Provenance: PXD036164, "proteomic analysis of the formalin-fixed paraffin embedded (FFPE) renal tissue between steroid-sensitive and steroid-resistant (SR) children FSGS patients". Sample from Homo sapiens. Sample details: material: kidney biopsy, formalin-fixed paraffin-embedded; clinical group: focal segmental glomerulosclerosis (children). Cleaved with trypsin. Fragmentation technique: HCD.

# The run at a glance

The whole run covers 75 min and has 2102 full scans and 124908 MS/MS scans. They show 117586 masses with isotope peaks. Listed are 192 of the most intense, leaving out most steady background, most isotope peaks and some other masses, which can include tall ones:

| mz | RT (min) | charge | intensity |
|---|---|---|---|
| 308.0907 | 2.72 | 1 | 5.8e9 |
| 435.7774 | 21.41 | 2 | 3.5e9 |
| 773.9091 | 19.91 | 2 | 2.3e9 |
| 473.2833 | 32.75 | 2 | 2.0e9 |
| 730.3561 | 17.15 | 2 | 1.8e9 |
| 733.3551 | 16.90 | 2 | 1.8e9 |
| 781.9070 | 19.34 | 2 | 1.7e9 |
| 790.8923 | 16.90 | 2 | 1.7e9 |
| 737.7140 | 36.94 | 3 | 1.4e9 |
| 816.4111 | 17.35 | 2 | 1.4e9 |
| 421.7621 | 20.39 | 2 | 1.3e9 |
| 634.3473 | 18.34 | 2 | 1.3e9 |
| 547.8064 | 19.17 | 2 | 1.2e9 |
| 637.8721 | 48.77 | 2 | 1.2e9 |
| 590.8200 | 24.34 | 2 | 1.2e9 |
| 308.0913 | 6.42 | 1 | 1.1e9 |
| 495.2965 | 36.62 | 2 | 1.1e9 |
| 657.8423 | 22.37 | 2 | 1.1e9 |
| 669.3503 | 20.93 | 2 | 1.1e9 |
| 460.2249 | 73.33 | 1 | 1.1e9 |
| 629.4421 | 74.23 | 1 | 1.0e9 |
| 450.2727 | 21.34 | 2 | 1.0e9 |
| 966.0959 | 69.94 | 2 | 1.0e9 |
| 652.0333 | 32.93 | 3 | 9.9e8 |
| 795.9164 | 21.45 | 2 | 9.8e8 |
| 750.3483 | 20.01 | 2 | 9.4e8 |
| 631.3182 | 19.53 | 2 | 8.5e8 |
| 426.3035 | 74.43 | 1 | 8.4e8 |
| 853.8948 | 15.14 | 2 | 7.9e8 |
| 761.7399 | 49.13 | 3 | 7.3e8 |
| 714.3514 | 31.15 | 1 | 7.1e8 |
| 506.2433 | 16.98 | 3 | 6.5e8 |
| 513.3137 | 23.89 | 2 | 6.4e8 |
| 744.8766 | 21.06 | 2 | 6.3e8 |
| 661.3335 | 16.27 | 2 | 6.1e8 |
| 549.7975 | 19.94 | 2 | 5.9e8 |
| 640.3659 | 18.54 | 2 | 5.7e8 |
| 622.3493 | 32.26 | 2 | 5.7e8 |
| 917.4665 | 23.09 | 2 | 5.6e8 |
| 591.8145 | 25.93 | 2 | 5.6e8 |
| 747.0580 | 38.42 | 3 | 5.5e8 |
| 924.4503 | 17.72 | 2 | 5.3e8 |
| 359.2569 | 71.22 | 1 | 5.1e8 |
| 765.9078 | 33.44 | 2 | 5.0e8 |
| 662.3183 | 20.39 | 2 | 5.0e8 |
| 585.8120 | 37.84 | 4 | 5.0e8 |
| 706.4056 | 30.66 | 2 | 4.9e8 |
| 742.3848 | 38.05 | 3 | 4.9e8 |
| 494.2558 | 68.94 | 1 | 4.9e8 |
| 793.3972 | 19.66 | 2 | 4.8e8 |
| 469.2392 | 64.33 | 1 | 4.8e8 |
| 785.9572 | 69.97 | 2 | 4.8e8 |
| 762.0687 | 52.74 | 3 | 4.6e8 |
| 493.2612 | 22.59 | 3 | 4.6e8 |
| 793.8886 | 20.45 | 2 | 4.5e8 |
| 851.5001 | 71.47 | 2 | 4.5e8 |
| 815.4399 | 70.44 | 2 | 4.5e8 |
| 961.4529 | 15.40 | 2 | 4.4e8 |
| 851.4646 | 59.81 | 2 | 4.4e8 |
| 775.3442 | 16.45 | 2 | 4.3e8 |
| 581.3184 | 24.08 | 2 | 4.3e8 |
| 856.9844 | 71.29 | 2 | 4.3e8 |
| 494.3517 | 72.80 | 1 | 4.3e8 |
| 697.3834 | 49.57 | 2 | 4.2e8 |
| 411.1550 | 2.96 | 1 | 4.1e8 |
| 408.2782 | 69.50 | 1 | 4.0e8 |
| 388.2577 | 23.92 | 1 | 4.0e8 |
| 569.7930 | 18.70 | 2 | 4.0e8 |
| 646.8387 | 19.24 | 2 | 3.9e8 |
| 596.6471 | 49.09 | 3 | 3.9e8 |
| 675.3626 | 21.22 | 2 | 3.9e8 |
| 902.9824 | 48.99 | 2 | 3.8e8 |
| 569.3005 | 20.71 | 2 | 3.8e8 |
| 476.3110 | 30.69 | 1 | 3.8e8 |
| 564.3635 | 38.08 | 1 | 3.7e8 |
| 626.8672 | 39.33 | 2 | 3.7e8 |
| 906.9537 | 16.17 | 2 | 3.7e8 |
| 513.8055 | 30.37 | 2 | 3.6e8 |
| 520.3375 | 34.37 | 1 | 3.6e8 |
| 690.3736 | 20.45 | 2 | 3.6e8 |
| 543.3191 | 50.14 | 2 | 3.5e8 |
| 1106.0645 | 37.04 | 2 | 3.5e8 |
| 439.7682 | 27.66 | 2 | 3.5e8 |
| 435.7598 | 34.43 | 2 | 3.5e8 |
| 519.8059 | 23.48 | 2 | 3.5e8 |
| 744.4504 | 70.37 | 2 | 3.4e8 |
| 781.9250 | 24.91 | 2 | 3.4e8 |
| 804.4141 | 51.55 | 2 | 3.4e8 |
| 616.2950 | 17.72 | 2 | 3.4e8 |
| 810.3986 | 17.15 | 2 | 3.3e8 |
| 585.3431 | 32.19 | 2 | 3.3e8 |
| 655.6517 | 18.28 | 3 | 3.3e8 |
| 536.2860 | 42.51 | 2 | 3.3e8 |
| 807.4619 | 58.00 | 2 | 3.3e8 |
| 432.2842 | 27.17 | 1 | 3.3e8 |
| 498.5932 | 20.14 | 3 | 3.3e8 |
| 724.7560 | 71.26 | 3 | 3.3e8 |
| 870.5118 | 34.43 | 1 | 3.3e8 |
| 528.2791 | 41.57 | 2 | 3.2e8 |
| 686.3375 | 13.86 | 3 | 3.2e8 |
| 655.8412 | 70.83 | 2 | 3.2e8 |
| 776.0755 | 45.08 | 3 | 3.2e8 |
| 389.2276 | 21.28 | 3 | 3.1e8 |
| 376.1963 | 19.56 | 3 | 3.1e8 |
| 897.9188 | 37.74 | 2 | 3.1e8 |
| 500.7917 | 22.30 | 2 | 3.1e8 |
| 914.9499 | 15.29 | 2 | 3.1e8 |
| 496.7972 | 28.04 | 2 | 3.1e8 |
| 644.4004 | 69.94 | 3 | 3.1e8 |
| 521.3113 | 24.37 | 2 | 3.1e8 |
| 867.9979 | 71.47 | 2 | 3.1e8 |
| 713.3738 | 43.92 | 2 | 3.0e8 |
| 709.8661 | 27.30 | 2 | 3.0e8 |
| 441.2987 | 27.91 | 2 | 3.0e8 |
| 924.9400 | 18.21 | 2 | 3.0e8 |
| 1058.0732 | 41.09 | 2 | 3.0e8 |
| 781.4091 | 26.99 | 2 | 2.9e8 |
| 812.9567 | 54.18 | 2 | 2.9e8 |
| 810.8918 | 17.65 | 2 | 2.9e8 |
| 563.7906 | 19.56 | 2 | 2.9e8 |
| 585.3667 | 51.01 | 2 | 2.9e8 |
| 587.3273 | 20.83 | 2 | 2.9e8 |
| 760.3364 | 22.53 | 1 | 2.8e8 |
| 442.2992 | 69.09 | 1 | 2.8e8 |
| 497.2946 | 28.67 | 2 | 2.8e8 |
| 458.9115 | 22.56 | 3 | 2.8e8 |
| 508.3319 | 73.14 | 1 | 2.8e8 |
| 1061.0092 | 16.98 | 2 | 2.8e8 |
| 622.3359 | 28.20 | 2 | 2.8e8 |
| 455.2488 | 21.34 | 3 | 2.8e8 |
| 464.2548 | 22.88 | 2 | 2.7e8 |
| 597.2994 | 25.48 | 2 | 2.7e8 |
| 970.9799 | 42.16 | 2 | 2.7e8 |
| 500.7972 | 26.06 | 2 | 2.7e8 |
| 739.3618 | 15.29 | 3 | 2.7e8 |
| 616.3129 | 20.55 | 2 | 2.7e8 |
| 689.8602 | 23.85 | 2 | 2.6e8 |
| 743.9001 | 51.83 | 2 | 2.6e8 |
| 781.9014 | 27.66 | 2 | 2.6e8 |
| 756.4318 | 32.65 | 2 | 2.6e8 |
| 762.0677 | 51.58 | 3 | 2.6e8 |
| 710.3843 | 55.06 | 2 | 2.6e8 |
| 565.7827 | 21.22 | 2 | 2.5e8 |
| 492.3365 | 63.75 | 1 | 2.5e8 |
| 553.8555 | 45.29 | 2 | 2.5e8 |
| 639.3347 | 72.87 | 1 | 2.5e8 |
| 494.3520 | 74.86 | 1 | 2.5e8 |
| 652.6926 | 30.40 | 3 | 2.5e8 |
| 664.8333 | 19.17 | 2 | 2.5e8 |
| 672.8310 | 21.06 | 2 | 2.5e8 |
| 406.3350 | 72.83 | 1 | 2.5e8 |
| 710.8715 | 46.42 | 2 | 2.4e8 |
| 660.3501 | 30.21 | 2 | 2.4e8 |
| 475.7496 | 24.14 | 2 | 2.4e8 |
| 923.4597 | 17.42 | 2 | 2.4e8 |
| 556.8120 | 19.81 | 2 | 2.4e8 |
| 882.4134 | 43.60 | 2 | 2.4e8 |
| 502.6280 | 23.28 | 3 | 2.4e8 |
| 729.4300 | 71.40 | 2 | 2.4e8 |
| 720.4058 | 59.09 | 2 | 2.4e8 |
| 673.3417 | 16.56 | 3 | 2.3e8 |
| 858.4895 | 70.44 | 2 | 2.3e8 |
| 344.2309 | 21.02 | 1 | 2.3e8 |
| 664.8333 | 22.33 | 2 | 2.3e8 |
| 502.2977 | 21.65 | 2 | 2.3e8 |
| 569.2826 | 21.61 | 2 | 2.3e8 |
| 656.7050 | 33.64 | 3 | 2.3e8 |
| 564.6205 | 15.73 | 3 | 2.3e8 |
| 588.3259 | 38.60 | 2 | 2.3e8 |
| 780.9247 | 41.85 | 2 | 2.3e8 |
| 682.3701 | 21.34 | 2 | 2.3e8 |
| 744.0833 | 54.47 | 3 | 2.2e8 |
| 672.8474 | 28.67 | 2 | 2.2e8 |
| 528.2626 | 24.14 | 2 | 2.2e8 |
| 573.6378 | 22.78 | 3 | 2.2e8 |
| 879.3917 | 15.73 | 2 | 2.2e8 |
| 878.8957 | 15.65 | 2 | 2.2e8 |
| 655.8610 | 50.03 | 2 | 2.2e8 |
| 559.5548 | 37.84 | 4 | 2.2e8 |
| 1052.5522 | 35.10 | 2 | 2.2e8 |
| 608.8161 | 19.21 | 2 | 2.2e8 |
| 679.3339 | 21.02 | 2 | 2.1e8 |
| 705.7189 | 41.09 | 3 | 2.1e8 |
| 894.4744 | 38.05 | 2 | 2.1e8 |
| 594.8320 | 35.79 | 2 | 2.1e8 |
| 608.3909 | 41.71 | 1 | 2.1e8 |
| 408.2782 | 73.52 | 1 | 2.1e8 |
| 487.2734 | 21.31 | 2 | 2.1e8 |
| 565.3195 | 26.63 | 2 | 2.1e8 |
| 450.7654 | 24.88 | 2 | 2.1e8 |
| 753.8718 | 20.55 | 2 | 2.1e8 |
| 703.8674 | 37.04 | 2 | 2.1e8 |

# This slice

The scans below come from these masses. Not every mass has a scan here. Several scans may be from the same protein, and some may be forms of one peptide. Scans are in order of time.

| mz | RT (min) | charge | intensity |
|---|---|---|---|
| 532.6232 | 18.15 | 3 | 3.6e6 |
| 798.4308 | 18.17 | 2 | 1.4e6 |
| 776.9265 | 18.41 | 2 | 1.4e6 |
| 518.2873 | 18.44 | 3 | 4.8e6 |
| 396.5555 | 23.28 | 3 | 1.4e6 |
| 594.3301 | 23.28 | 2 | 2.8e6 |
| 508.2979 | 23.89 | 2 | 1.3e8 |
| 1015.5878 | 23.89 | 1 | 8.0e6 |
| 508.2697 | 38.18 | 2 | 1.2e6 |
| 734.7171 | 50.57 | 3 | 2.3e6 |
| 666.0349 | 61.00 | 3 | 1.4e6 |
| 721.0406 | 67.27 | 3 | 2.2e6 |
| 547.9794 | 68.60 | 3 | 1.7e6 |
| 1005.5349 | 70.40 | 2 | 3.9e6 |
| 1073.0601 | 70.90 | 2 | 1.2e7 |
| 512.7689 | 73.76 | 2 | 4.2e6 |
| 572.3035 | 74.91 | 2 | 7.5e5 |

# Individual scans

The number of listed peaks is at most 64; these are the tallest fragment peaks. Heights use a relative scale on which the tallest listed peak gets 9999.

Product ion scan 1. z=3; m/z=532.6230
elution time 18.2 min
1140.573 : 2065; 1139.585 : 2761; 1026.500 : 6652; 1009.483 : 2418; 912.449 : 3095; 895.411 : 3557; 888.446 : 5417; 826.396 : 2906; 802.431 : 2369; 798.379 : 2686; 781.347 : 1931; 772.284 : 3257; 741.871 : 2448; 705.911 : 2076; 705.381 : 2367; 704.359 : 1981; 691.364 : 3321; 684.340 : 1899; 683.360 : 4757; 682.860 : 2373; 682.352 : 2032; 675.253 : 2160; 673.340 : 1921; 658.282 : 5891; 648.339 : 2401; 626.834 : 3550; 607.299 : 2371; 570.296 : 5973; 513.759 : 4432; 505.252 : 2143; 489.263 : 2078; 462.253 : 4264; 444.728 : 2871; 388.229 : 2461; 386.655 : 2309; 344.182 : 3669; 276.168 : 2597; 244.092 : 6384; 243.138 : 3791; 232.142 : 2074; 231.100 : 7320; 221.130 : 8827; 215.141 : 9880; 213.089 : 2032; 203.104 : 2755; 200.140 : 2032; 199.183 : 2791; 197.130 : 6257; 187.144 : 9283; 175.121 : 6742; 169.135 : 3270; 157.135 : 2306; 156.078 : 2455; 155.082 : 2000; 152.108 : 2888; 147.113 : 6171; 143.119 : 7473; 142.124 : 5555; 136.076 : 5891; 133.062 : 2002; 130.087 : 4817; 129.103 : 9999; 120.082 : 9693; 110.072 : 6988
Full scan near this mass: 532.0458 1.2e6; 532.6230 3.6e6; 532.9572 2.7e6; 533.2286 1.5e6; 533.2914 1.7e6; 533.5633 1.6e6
ID: LTEIINTQH[+57.0215]ENVK
Match confidence: 0.75
Protein: Glycerol-3-phosphate dehydrogenase [NAD(+)], cytoplasmic (GPD1, P21695), if the peptide is right
Ion assignments: 147.113 y(1), 489.263 y(4), 683.360 y(5), 912.449 y(7), 1026.500 y(8), 513.759 y(8)²⁺, 1139.585 y(9), 570.296 y(9)²⁺, 626.834 y(10)²⁺, 691.364 y(11)²⁺, 741.871 y(12)²⁺, 215.141 b(2), 344.182 b(3), 129.103 y(1)-H2O, 130.087 y(1)-NH3, 895.411 y(7)-NH3, 1009.483 y(8)-NH3, 682.352 y(11)-H2O²⁺, 197.130 b(2)-H2O, 187.144 a(2), 110.072 Imm-H, 682.860 y(11)-H2O²⁺ iso1

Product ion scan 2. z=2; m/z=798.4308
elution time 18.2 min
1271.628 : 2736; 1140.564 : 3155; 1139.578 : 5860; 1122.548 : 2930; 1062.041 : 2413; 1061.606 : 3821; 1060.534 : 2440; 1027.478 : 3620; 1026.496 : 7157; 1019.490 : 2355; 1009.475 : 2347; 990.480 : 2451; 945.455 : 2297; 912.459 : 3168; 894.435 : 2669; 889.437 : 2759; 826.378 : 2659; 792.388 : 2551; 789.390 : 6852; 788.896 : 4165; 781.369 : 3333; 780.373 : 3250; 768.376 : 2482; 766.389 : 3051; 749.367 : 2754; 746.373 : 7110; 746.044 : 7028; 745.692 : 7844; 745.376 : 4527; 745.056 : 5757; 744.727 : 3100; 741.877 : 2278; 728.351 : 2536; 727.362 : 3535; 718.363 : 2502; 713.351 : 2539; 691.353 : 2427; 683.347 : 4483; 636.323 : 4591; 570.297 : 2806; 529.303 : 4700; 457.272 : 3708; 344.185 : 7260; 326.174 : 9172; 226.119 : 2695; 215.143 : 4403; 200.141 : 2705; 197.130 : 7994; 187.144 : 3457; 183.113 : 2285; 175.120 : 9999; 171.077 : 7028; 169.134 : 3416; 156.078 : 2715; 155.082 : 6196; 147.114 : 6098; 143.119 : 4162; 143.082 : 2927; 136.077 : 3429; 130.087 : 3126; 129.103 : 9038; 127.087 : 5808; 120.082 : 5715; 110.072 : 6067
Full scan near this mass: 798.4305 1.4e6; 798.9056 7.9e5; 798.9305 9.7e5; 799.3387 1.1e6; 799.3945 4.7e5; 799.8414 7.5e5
ID: LTEIINTQH[+57.0215]ENVK
Match confidence: 0.65
Alternatives: LTEIINTQHE[+57.0215]NVK (confidence 0.10)
Localization is not certain.
Protein: Glycerol-3-phosphate dehydrogenase [NAD(+)], cytoplasmic (GPD1, P21695), if the peptide is right
Ion assignments for the first candidate: 147.114 y(1), 683.347 y(5), 912.459 y(7), 1026.496 y(8), 1139.578 y(9), 570.297 y(9)²⁺, 691.353 y(11)²⁺, 741.877 y(12)²⁺, 344.185 b(3), 457.272 b(4), 129.103 y(1)-H2O, 130.087 y(1)-NH3, 894.435 y(7)-H2O, 1009.475 y(8)-NH3, 1122.548 y(9)-NH3, 197.130 b(2)-H2O, 326.174 b(3)-H2O, 187.144 a(2), 110.072 Imm-H

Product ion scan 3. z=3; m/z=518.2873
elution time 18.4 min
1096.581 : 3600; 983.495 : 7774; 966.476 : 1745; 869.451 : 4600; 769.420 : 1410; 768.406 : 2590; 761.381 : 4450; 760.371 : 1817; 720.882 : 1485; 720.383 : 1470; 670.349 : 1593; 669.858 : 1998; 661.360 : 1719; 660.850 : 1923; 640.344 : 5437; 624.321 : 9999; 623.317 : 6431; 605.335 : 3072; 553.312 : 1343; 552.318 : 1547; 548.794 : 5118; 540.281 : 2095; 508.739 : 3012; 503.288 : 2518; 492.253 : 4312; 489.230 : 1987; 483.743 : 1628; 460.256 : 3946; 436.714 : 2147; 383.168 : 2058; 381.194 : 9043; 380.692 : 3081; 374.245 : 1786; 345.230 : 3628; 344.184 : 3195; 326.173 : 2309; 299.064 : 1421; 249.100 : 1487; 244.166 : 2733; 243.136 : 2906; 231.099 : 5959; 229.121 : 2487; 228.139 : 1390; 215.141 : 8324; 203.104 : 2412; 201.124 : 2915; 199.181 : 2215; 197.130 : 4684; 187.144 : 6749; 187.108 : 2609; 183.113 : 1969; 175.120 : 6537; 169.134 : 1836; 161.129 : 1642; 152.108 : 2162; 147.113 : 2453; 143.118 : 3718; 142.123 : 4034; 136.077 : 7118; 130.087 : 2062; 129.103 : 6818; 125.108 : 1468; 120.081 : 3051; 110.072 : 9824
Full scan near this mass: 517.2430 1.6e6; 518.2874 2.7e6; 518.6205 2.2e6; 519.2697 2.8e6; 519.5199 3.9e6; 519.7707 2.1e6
ID: LTEIINTQHE[+14.0157]NVK
Match confidence: 0.65
Alternatives: LTEIINTQHENVK[+14.0157] (confidence 0.10)
Localization is not certain.
Protein: Glycerol-3-phosphate dehydrogenase [NAD(+)], cytoplasmic (GPD1, P21695), if the peptide is right
Ion assignments for the first candidate: 147.113 y(1), 503.288 y(4), 640.344 y(5), 768.406 y(6), 869.451 y(7), 983.495 y(8), 492.253 y(8)²⁺, 1096.581 y(9), 548.794 y(9)²⁺, 605.335 y(10)²⁺, 669.858 y(11)²⁺, 720.383 y(12)²⁺, 215.141 b(2), 344.184 b(3), 129.103 y(1)-H2O, 130.087 y(1)-NH3, 623.317 y(5)-NH3, 966.476 y(8)-NH3, 483.743 y(8)-NH3²⁺, 540.281 y(9)-NH3²⁺, 660.850 y(11)-H2O²⁺, 197.130 b(2)-H2O, 326.173 b(3)-H2O, 187.144 a(2), 203.104 int(TE-CO), 231.099 int(TE), 243.136 int(EI), 110.072 Imm-H, 720.882 y(12)²⁺ iso1

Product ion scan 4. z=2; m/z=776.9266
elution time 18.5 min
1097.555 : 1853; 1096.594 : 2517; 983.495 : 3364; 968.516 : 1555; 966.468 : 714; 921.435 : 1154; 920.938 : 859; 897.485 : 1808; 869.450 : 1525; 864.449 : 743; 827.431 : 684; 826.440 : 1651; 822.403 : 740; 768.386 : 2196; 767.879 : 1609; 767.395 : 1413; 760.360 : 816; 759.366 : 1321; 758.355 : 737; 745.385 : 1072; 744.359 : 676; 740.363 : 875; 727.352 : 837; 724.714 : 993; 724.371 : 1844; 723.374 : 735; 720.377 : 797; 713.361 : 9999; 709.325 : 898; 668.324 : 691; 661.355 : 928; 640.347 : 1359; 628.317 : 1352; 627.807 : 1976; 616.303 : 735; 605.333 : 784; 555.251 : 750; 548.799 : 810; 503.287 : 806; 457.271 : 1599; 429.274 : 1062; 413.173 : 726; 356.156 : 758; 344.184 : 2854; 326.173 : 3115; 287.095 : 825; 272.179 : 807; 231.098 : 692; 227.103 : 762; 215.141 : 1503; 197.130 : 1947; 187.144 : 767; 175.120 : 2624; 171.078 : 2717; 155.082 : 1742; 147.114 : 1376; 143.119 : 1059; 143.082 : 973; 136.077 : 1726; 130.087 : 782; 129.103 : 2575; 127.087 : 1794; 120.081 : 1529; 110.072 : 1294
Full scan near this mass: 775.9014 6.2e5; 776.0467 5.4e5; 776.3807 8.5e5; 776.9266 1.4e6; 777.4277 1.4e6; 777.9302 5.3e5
ID: LTEIINTQHE[+14.0157]NVK
Match confidence: 0.85
Protein: Glycerol-3-phosphate dehydrogenase [NAD(+)], cytoplasmic (GPD1, P21695)
Ion assignments: 147.114 y(1), 503.287 y(4), 640.347 y(5), 768.386 y(6), 869.450 y(7), 983.495 y(8), 1096.594 y(9), 548.799 y(9)²⁺, 605.333 y(10)²⁺, 720.377 y(12)²⁺, 215.141 b(2), 344.184 b(3), 457.271 b(4), 129.103 y(1)-H2O, 130.087 y(1)-NH3, 966.468 y(8)-NH3, 661.355 y(11)-NH3²⁺, 197.130 b(2)-H2O, 326.173 b(3)-H2O, 187.144 a(2), 429.274 a(4), 110.072 Imm-H

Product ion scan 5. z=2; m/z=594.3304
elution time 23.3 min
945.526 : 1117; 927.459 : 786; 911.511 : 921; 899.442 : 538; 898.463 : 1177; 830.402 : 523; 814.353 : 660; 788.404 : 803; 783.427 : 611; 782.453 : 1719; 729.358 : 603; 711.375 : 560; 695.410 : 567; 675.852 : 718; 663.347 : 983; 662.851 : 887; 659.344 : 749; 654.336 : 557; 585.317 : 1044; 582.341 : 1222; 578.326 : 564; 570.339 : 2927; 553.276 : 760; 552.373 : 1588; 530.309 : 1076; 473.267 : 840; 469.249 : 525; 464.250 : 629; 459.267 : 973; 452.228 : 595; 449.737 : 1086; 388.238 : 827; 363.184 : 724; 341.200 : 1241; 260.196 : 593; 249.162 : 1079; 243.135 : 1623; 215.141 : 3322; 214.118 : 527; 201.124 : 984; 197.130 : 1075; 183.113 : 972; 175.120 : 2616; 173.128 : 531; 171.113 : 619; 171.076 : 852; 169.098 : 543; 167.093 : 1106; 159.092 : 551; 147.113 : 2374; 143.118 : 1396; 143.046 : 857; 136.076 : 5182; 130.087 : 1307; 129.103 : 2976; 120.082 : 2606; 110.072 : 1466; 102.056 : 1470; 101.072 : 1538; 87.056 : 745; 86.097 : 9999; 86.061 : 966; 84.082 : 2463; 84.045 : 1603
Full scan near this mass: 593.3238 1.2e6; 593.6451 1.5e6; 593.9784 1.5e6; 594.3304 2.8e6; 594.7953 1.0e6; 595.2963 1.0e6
ID: ELYSILQH[+57.0215]K
Match confidence: 0.90
Protein: Glycerol-3-phosphate dehydrogenase [NAD(+)], cytoplasmic (GPD1, P21695)
Ion assignments: 147.113 y(1), 341.200 y(2), 469.249 y(3), 582.341 y(4), 695.410 y(5), 782.453 y(6), 945.526 y(7), 473.267 y(7)²⁺, 243.135 b(2), 129.103 y(1)-H2O, 130.087 y(1)-NH3, 452.228 y(3)-NH3, 464.250 y(7)-H2O²⁺, 102.056 a(1), 215.141 a(2), 585.317 p-H2O²⁺, 173.128 int(SI-CO), 183.113 int(SI-H2O), 201.124 int(SI), 84.045 Imm-E-H2O, 84.082 Imm-K-NH3, 86.097 Imm-L/I, 101.072 Imm-Q, 110.072 Imm-H, 136.076 Imm-Y

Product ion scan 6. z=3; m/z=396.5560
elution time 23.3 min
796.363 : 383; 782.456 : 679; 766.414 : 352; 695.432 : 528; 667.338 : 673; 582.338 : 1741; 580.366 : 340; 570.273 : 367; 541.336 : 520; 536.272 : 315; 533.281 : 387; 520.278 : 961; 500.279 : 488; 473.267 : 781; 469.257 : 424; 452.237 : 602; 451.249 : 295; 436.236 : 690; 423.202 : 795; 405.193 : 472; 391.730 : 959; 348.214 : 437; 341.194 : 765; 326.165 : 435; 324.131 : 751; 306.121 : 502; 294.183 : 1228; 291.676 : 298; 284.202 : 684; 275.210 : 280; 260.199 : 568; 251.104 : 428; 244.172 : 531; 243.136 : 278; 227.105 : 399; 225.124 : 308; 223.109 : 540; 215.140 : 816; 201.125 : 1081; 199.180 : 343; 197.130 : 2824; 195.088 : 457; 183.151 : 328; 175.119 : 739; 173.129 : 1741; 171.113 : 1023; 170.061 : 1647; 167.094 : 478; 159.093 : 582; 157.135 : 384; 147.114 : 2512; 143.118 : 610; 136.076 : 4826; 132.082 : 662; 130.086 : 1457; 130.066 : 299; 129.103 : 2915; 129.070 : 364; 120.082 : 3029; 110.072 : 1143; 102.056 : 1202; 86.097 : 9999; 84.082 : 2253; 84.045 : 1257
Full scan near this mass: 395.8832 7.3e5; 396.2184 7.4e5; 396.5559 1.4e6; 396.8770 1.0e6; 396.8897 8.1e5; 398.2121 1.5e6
Same neutral mass as scan 5, at another charge and at about the same time. Shared peaks include scan 5's b(2), y(1), y(2), y(3), y(4), y(6) and y(7)²⁺.
ID: ELYSILQH[+57.0215]K
Match confidence: 0.90
Protein: Glycerol-3-phosphate dehydrogenase [NAD(+)], cytoplasmic (GPD1, P21695)
Ion assignments: 147.114 y(1), 341.194 y(2), 469.257 y(3), 582.338 y(4), 291.676 y(4)²⁺, 695.432 y(5), 348.214 y(5)²⁺, 782.456 y(6), 391.730 y(6)²⁺, 473.267 y(7)²⁺, 243.136 b(2), 129.103 y(1)-H2O, 130.086 y(1)-NH3, 225.124 b(2)-H2O, 102.056 a(1), 215.140 a(2), 173.129 int(SI-CO), 201.125 int(SI), 223.109 int(YS-CO), 251.104 int(YS), 436.236 int(LQH[+57.0215]), 84.045 Imm-E-H2O, 84.082 Imm-K-NH3, 86.097 Imm-L/I, 110.072 Imm-H, 136.076 Imm-Y

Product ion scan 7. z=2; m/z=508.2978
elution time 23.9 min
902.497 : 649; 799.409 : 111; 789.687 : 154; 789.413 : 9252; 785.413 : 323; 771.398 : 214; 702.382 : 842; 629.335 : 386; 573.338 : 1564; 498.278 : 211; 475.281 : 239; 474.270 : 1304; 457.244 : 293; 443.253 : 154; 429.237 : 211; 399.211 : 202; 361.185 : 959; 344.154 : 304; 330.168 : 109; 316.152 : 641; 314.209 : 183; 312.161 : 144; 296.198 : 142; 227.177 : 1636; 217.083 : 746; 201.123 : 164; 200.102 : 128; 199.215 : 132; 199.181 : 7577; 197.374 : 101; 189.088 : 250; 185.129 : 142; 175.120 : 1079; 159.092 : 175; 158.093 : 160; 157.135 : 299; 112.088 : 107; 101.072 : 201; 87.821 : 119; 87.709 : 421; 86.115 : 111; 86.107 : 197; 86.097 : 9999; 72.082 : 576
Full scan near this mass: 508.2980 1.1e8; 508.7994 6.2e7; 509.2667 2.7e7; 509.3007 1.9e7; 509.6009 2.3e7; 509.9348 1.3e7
ID: LISEVIGER
Match confidence: 0.99
Protein: Glycerol-3-phosphate dehydrogenase [NAD(+)], cytoplasmic (GPD1, P21695)
Ion assignments: 175.120 y(1), 361.185 y(3), 474.270 y(4), 573.338 y(5), 702.382 y(6), 789.413 y(7), 902.497 y(8), 227.177 b(2), 314.209 b(3), 443.253 b(4), 158.093 y(1)-NH3, 344.154 y(3)-NH3, 457.244 y(4)-NH3, 771.398 y(7)-H2O, 296.198 b(3)-H2O, 199.181 a(2), 189.088 int(SE-CO), 201.123 int(IS), 217.083 int(SE), 316.152 int(SEV), 330.168 int(ISE), 429.237 int(ISEV), 72.082 Imm-V, 86.097 Imm-L/I, 112.088 Imm-R-NH3

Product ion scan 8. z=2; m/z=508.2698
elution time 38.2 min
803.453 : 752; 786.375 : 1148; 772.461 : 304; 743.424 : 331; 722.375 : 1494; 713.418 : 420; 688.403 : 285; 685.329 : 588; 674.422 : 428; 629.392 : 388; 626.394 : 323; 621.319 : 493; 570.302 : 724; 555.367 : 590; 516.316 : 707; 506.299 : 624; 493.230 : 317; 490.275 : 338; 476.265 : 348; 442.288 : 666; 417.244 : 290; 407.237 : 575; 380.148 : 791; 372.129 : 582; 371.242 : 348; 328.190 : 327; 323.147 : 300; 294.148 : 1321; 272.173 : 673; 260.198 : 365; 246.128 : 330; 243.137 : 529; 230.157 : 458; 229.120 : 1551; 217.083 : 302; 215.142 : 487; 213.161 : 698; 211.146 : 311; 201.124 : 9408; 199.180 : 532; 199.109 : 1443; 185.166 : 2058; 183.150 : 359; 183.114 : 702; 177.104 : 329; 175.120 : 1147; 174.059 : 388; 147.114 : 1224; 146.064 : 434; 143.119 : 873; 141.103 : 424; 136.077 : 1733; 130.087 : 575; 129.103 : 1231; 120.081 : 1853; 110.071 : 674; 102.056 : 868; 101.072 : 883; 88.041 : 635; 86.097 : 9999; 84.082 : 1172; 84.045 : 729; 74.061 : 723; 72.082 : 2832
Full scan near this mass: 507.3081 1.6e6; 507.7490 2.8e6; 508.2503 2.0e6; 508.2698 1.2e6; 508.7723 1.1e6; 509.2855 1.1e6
ID: [+42.0106]-MESALAVPR
Match confidence: 0.99
Protein: Trans-3-hydroxy-L-proline dehydratase (L3HYPDH, Q96EM0)
Ion assignments: 175.120 y(1), 272.173 y(2), 371.242 y(3), 555.367 y(5), 174.059 b(1), 146.064 a(1), 72.082 Imm-V, 84.045 Imm-E-H2O, 86.097 Imm-L/I, 102.056 Imm-E

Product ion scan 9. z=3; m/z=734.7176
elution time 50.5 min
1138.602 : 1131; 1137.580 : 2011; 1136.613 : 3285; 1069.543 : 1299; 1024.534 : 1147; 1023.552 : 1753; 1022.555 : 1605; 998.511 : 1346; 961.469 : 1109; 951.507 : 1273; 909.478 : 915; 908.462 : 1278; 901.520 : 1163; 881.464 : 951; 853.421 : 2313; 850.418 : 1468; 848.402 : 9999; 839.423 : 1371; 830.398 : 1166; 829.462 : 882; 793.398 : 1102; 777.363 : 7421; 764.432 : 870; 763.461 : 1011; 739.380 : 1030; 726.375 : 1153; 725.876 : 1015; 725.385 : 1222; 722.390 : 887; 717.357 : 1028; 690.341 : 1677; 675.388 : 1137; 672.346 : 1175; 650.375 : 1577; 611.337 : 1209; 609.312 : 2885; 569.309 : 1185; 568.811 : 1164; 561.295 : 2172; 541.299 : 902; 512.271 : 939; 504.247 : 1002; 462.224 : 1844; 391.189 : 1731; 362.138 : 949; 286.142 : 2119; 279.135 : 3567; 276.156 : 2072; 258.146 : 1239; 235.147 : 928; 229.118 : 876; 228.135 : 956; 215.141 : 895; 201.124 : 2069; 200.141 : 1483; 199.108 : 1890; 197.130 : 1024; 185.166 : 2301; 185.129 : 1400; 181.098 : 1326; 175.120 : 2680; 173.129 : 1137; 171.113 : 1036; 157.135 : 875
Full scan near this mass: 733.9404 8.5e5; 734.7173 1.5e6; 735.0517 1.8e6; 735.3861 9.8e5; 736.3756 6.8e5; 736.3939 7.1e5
ID: [+57.0215]-LGIPMSVLMGANIASEVADEK
Match confidence: 0.85
Protein: Glycerol-3-phosphate dehydrogenase [NAD(+)], cytoplasmic (GPD1, P21695)
Ion assignments: 276.156 y(2), 391.189 y(3), 462.224 y(4), 561.295 y(5), 690.341 y(6), 777.363 y(7), 848.402 y(8), 961.469 y(9), 171.113 b(1), 228.135 b(2), 569.309 b(5), 258.146 y(2)-H2O, 830.398 y(8)-H2O, 200.141 a(2), 286.142 int(VAD)

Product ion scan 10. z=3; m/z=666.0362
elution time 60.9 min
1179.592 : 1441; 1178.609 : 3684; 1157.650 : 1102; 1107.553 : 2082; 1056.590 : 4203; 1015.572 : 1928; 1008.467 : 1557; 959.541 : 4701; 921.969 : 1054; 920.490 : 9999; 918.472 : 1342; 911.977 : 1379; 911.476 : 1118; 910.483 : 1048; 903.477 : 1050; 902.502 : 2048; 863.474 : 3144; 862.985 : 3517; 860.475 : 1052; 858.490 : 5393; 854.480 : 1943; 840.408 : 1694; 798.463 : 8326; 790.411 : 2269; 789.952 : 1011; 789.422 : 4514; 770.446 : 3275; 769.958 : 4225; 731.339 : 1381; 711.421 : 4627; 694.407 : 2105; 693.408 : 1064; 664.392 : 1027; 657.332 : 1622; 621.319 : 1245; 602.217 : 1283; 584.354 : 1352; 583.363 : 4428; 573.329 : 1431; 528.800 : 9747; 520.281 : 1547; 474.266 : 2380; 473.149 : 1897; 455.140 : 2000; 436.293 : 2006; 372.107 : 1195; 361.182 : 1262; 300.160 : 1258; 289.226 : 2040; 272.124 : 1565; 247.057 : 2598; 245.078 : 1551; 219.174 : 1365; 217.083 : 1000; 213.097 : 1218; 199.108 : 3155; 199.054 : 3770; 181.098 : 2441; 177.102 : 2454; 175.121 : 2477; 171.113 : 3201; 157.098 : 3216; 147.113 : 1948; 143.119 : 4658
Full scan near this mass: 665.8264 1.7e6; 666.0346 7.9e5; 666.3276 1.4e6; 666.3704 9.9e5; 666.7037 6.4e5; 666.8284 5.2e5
Compared with scan 7, the neutral mass is about 980.51 Da heavier. Recurring here: that scan's y(1), y(3), y(4), y(5), y(7) and y(8).
ID: GVDEGPNGLK[+14.0157]LISEVIGER
Match confidence: 0.85
Protein: Glycerol-3-phosphate dehydrogenase [NAD(+)], cytoplasmic (GPD1, P21695)
Ion assignments: 175.121 y(1), 361.182 y(3), 181.098 y(3)²⁺, 474.266 y(4), 573.329 y(5), 789.422 y(7), 902.502 y(8), 1015.572 y(9), 664.392 y(12)²⁺, 769.958 y(14)²⁺, 798.463 y(15)²⁺, 862.985 y(16)²⁺, 920.490 y(17)²⁺, 157.098 b(2), 272.124 b(3), 911.476 b(18)²⁺, 789.952 y(15)-NH3²⁺, 854.480 y(16)-NH3²⁺, 911.977 y(17)-NH3²⁺

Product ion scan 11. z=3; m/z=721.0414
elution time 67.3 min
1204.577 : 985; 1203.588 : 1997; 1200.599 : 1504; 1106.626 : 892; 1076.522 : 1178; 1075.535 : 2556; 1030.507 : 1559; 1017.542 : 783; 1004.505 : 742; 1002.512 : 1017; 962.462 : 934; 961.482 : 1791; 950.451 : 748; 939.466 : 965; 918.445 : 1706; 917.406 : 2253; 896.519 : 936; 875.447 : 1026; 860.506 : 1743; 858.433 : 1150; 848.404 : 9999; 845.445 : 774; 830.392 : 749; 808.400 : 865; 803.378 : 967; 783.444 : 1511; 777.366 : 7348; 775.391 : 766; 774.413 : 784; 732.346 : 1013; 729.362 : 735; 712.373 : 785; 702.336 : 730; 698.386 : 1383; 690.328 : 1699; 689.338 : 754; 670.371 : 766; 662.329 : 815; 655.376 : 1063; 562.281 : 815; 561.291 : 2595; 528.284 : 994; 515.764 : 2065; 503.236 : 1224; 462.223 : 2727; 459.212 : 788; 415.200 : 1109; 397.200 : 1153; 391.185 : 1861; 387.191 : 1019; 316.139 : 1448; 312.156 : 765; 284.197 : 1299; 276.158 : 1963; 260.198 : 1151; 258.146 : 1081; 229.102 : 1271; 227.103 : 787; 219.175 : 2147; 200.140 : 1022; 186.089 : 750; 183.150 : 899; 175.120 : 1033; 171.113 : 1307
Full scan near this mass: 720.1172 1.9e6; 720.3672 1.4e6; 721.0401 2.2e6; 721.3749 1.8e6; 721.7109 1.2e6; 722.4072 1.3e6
Relative to scan 9, the neutral mass is about 41.03 Da lighter. Shared peaks include that scan's y(2), y(3), y(4), y(5), y(6), y(7), y(8) and y(9).
ID: LGIPMSVLM[+15.9949]GANIASEVADEK
Match confidence: 0.75
Alternatives: LGIPM[+15.9949]SVLMGANIASEVADEK (confidence 0.20)
Localization is not certain.
Protein: Glycerol-3-phosphate dehydrogenase [NAD(+)], cytoplasmic (GPD1, P21695)
Ion assignments for the first candidate: 276.158 y(2), 391.185 y(3), 462.223 y(4), 561.291 y(5), 690.328 y(6), 777.366 y(7), 848.404 y(8), 961.482 y(9), 1075.535 y(10), 1203.588 y(12), 732.346 y(14)²⁺, 939.466 y(18)²⁺, 171.113 b(2), 284.197 b(3), 698.386 b(7), 1200.599 b(12), 258.146 y(2)-H2O, 830.392 y(8)-H2O, 186.089 int(AN), 229.102 int(PM), 387.191 int(ASEV), 415.200 int(PMSV), 528.284 int(PMSVL)

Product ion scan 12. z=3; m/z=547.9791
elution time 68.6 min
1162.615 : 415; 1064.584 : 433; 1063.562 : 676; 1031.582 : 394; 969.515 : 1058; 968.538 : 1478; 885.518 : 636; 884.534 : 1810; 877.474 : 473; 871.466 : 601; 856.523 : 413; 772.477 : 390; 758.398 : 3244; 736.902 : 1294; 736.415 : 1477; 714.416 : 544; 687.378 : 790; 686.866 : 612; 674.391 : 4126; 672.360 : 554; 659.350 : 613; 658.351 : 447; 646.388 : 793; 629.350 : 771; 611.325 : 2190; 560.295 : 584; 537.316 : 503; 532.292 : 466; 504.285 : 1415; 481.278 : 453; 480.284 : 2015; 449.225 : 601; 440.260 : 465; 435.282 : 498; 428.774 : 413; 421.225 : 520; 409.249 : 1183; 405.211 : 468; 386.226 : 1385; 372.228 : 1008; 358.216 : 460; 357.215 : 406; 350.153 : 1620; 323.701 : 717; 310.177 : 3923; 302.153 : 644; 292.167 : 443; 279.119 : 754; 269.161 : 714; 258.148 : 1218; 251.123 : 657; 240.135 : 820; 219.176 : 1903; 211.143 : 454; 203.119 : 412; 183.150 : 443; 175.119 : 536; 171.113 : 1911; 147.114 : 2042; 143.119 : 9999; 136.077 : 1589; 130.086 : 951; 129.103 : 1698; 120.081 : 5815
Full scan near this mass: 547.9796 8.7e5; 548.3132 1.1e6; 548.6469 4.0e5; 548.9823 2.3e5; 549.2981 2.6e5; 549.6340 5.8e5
ID: GLVDK[+14.0157]FPLFMAVYK
Match confidence: 0.80
Alternatives: GLVD[+14.0157]KFPLFMAVYK (confidence 0.10)
Localization is not certain.
Protein: Glycerol-3-phosphate dehydrogenase [NAD(+)], cytoplasmic (GPD1, P21695)
Ion assignments for the first candidate: 147.114 y(1), 310.177 y(2), 409.249 y(3), 480.284 y(4), 611.325 y(5), 758.398 y(6), 871.466 y(7), 968.538 y(8), 629.350 y(10)²⁺, 686.866 y(11)²⁺, 736.415 y(12)²⁺, 171.113 b(2), 674.391 b(6), 386.226 b(7)²⁺, 884.534 b(8), 1031.582 b(9), 1162.615 b(10), 129.103 y(1)-H2O, 130.086 y(1)-NH3, 292.167 y(2)-H2O, 658.351 b(12)-NH3²⁺, 143.119 a(2), 183.150 int(PL-CO), 211.143 int(PL), 251.123 int(FM-CO), 258.148 int(DK[+14.0157]), 279.119 int(FM), 302.153 int(MAV), 350.153 int(FMA), 357.215 int(VDK[+14.0157]), 358.216 int(FPL), 449.225 int(FMAV), 504.285 int(VDK[+14.0157]F), 560.295 int(PLFMA), 120.081 Imm-F, 136.077 Imm-Y

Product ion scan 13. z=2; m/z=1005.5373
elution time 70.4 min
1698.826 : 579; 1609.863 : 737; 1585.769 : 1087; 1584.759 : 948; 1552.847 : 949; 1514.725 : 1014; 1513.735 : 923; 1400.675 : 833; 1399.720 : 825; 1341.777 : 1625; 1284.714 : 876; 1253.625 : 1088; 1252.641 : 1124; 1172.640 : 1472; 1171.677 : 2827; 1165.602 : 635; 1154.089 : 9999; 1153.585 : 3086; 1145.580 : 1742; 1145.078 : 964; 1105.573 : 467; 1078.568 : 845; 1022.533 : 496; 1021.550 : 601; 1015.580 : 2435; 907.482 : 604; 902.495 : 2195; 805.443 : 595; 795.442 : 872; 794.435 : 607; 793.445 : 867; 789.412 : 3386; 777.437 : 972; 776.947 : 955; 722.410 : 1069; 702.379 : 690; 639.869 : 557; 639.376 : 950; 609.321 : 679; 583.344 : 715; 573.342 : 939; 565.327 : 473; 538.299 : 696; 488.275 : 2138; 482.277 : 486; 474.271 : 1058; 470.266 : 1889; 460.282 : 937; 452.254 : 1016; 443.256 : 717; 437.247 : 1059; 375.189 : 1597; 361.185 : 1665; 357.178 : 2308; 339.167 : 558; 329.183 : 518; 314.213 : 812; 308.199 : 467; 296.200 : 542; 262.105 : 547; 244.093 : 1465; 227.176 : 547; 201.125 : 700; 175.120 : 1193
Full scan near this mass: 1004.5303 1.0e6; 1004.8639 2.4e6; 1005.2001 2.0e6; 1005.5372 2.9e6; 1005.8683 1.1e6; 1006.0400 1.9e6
Compared with scan 10, this peptide measures about 13.97 Da heavier. Shared peaks include that scan's y(1), y(3), y(4), y(5), y(7), y(8) and y(9). Moved by the same mass, divided by the ion's charge: that scan's y(14)²⁺ to 776.947, y(15)²⁺ to 805.443.
ID: GVDEGPNGLK[+27.9949]LISEVIGER
Match confidence: 0.90
Protein: Glycerol-3-phosphate dehydrogenase [NAD(+)], cytoplasmic (GPD1, P21695)
Ion assignments: 175.120 y(1), 361.185 y(3), 474.271 y(4), 573.342 y(5), 702.379 y(6), 789.412 y(7), 902.495 y(8), 1015.580 y(9), 1171.677 y(10), 1341.777 y(12), 1552.847 y(14), 776.947 y(14)²⁺, 1609.863 y(15), 805.443 y(15)²⁺, 538.299 int(PNGLK[+27.9949])

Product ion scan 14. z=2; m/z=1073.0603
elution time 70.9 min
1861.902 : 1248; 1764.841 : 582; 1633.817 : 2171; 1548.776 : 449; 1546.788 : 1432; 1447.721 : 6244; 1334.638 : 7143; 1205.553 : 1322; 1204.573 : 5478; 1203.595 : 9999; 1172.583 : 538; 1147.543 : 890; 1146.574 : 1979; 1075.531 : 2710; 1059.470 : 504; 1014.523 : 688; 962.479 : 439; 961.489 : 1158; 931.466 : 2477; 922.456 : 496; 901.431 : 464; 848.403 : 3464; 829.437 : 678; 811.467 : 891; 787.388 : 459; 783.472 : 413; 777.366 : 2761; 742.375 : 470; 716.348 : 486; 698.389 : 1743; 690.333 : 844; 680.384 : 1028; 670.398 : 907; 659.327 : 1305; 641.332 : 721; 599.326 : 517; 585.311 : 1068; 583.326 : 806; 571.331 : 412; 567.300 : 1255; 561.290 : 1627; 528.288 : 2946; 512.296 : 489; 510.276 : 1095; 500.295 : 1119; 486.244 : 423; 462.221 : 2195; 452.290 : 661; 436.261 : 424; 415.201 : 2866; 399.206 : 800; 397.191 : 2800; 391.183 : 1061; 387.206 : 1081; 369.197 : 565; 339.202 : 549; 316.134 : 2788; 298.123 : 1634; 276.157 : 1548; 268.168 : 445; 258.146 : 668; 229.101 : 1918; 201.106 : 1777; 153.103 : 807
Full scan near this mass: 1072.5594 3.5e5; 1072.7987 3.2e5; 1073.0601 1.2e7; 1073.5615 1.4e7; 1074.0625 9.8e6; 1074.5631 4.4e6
Against scan 9, the neutral mass is about 57.02 Da lighter. The peaks in common include scan 9's y(2), y(3), y(4), y(5), y(6), y(7), y(8) and y(9). Shifted by that mass: scan 9's b(5) to 512.296.
ID: LGIPMSVLMGANIASEVADEK
Match confidence: 0.99
Protein: Glycerol-3-phosphate dehydrogenase [NAD(+)], cytoplasmic (GPD1, P21695)
Ion assignments: 276.157 y(2), 391.183 y(3), 462.221 y(4), 561.290 y(5), 690.333 y(6), 777.366 y(7), 848.403 y(8), 961.489 y(9), 1075.531 y(10), 1146.574 y(11), 1203.595 y(12), 1334.638 y(13), 1447.721 y(14), 1546.788 y(15), 1633.817 y(16), 1764.841 y(17), 1861.902 y(18), 931.466 y(18)²⁺, 512.296 b(5), 599.326 b(6), 698.389 b(7), 811.467 b(8), 258.146 y(2)-H2O, 922.456 y(18)-H2O²⁺, 153.103 b(2)-H2O, 680.384 b(7)-H2O, 571.331 a(6), 670.398 a(7), 201.106 int(PM-CO), 229.101 int(PM), 268.168 int(GIP), 298.123 int(PMS-H2O), 316.134 int(PMS), 399.206 int(GIPM), 415.201 int(PMSV), 528.288 int(PMSVL), 659.327 int(PMSVLM)

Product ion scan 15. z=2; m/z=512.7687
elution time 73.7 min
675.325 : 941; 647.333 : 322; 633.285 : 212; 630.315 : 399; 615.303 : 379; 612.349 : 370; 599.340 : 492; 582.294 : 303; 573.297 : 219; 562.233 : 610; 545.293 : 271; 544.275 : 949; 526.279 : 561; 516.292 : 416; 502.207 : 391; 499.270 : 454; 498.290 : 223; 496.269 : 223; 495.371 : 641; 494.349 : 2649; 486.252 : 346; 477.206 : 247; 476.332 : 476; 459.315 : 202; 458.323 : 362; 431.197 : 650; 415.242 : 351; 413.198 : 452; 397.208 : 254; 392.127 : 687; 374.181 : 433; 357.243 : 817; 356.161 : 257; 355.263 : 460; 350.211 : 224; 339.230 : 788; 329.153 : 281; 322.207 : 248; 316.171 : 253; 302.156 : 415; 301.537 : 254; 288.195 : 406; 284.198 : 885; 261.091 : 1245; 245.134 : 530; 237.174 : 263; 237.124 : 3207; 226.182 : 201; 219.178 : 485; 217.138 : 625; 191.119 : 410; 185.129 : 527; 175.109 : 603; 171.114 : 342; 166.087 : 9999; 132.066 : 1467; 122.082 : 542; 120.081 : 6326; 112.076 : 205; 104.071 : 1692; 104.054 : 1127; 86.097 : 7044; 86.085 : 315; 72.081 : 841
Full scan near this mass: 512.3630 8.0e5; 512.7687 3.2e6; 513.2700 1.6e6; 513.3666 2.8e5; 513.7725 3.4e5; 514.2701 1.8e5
ID: LGLMEMIAF
Match confidence: 0.99
Protein: Glycerol-3-phosphate dehydrogenase [NAD(+)], cytoplasmic (GPD1, P21695) (or a close relative)
Ion assignments: 166.087 y(1), 237.124 y(2), 350.211 y(3), 171.114 b(2), 284.198 b(3), 415.242 b(4), 544.275 b(5), 675.325 b(6), 526.279 b(5)-H2O, 516.292 a(5), 647.333 a(6), 185.129 int(IA), 217.138 int(LM-CO), 245.134 int(LM), 261.091 int(ME), 302.156 int(GLM), 316.171 int(MIA), 431.197 int(GLME), 86.097 Imm-L/I, 104.054 Imm-M, 120.081 Imm-F

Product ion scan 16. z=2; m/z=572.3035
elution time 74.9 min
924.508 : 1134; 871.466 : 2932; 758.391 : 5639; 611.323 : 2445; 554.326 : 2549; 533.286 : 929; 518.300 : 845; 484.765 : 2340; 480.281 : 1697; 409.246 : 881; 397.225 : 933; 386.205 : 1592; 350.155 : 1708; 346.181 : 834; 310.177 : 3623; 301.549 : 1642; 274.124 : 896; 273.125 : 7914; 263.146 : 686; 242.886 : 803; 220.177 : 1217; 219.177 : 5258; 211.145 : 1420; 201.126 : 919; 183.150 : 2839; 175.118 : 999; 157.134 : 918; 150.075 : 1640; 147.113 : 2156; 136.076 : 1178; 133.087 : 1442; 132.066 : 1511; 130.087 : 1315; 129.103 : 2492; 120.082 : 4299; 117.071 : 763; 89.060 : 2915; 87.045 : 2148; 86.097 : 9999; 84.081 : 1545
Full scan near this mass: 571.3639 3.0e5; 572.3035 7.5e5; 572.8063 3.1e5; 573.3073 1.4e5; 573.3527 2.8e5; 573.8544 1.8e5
ID: [+27.9949]-FPLFMAVYK
Match confidence: 0.85
Protein: Glycerol-3-phosphate dehydrogenase [NAD(+)], cytoplasmic (GPD1, P21695)
Ion assignments: 147.113 y(1), 310.177 y(2), 409.246 y(3), 480.281 y(4), 611.323 y(5), 758.391 y(6), 871.466 y(7), 484.765 y(8)²⁺, 273.125 b(2), 386.205 b(3), 533.286 b(4), 129.103 y(1)-H2O, 130.087 y(1)-NH3, 183.150 int(PL-CO), 211.145 int(PL), 350.155 int(FMA), 84.081 Imm-K-NH3, 86.097 Imm-L/I, 120.082 Imm-F, 136.076 Imm-Y

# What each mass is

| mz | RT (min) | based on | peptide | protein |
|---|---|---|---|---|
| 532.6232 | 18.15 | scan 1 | LTEIINTQH[+57.0215]ENVK (uncertain) | GPD1, if the peptide is right |
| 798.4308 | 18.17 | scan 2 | LTEIINTQH[+57.0215]ENVK (uncertain) | GPD1, if the peptide is right |
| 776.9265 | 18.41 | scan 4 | LTEIINTQHE[+14.0157]NVK | GPD1 |
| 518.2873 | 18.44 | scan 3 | LTEIINTQHE[+14.0157]NVK (uncertain) | GPD1, if the peptide is right |
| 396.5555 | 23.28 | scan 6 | ELYSILQH[+57.0215]K | GPD1 |
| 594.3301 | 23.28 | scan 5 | ELYSILQH[+57.0215]K | GPD1 |
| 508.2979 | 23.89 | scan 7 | LISEVIGER | GPD1 |
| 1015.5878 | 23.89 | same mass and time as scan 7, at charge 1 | LISEVIGER | GPD1 |
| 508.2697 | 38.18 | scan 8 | [+42.0106]-MESALAVPR | L3HYPDH |
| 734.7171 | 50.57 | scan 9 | [+57.0215]-LGIPMSVLMGANIASEVADEK | GPD1 |
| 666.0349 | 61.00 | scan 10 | GVDEGPNGLK[+14.0157]LISEVIGER | GPD1 |
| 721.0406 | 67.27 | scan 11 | LGIPMSVLM[+15.9949]GANIASEVADEK (site uncertain) | GPD1 |
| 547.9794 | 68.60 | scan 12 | GLVDK[+14.0157]FPLFMAVYK (site uncertain) | GPD1 |
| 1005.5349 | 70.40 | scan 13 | GVDEGPNGLK[+27.9949]LISEVIGER | GPD1 |
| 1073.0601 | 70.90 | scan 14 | LGIPMSVLMGANIASEVADEK | GPD1 |
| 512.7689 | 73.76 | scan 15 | LGLMEMIAF | GPD1 (or a close relative) |
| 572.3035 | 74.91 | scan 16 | [+27.9949]-FPLFMAVYK | GPD1 |

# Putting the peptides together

- Scans 4, 5, 6, 7, 9, 10, 11, 12, 13, 14, 15 and 16: 8 peptides of Glycerol-3-phosphate dehydrogenase [NAD(+)], cytoplasmic (GPD1, P21695). These scans cover residues 50-62, 121-160, 230-238 and 305-327 of its 349 residues. 1 of the peptides could also come from a close relative. Scans 1, 2 and 3 may belong here too.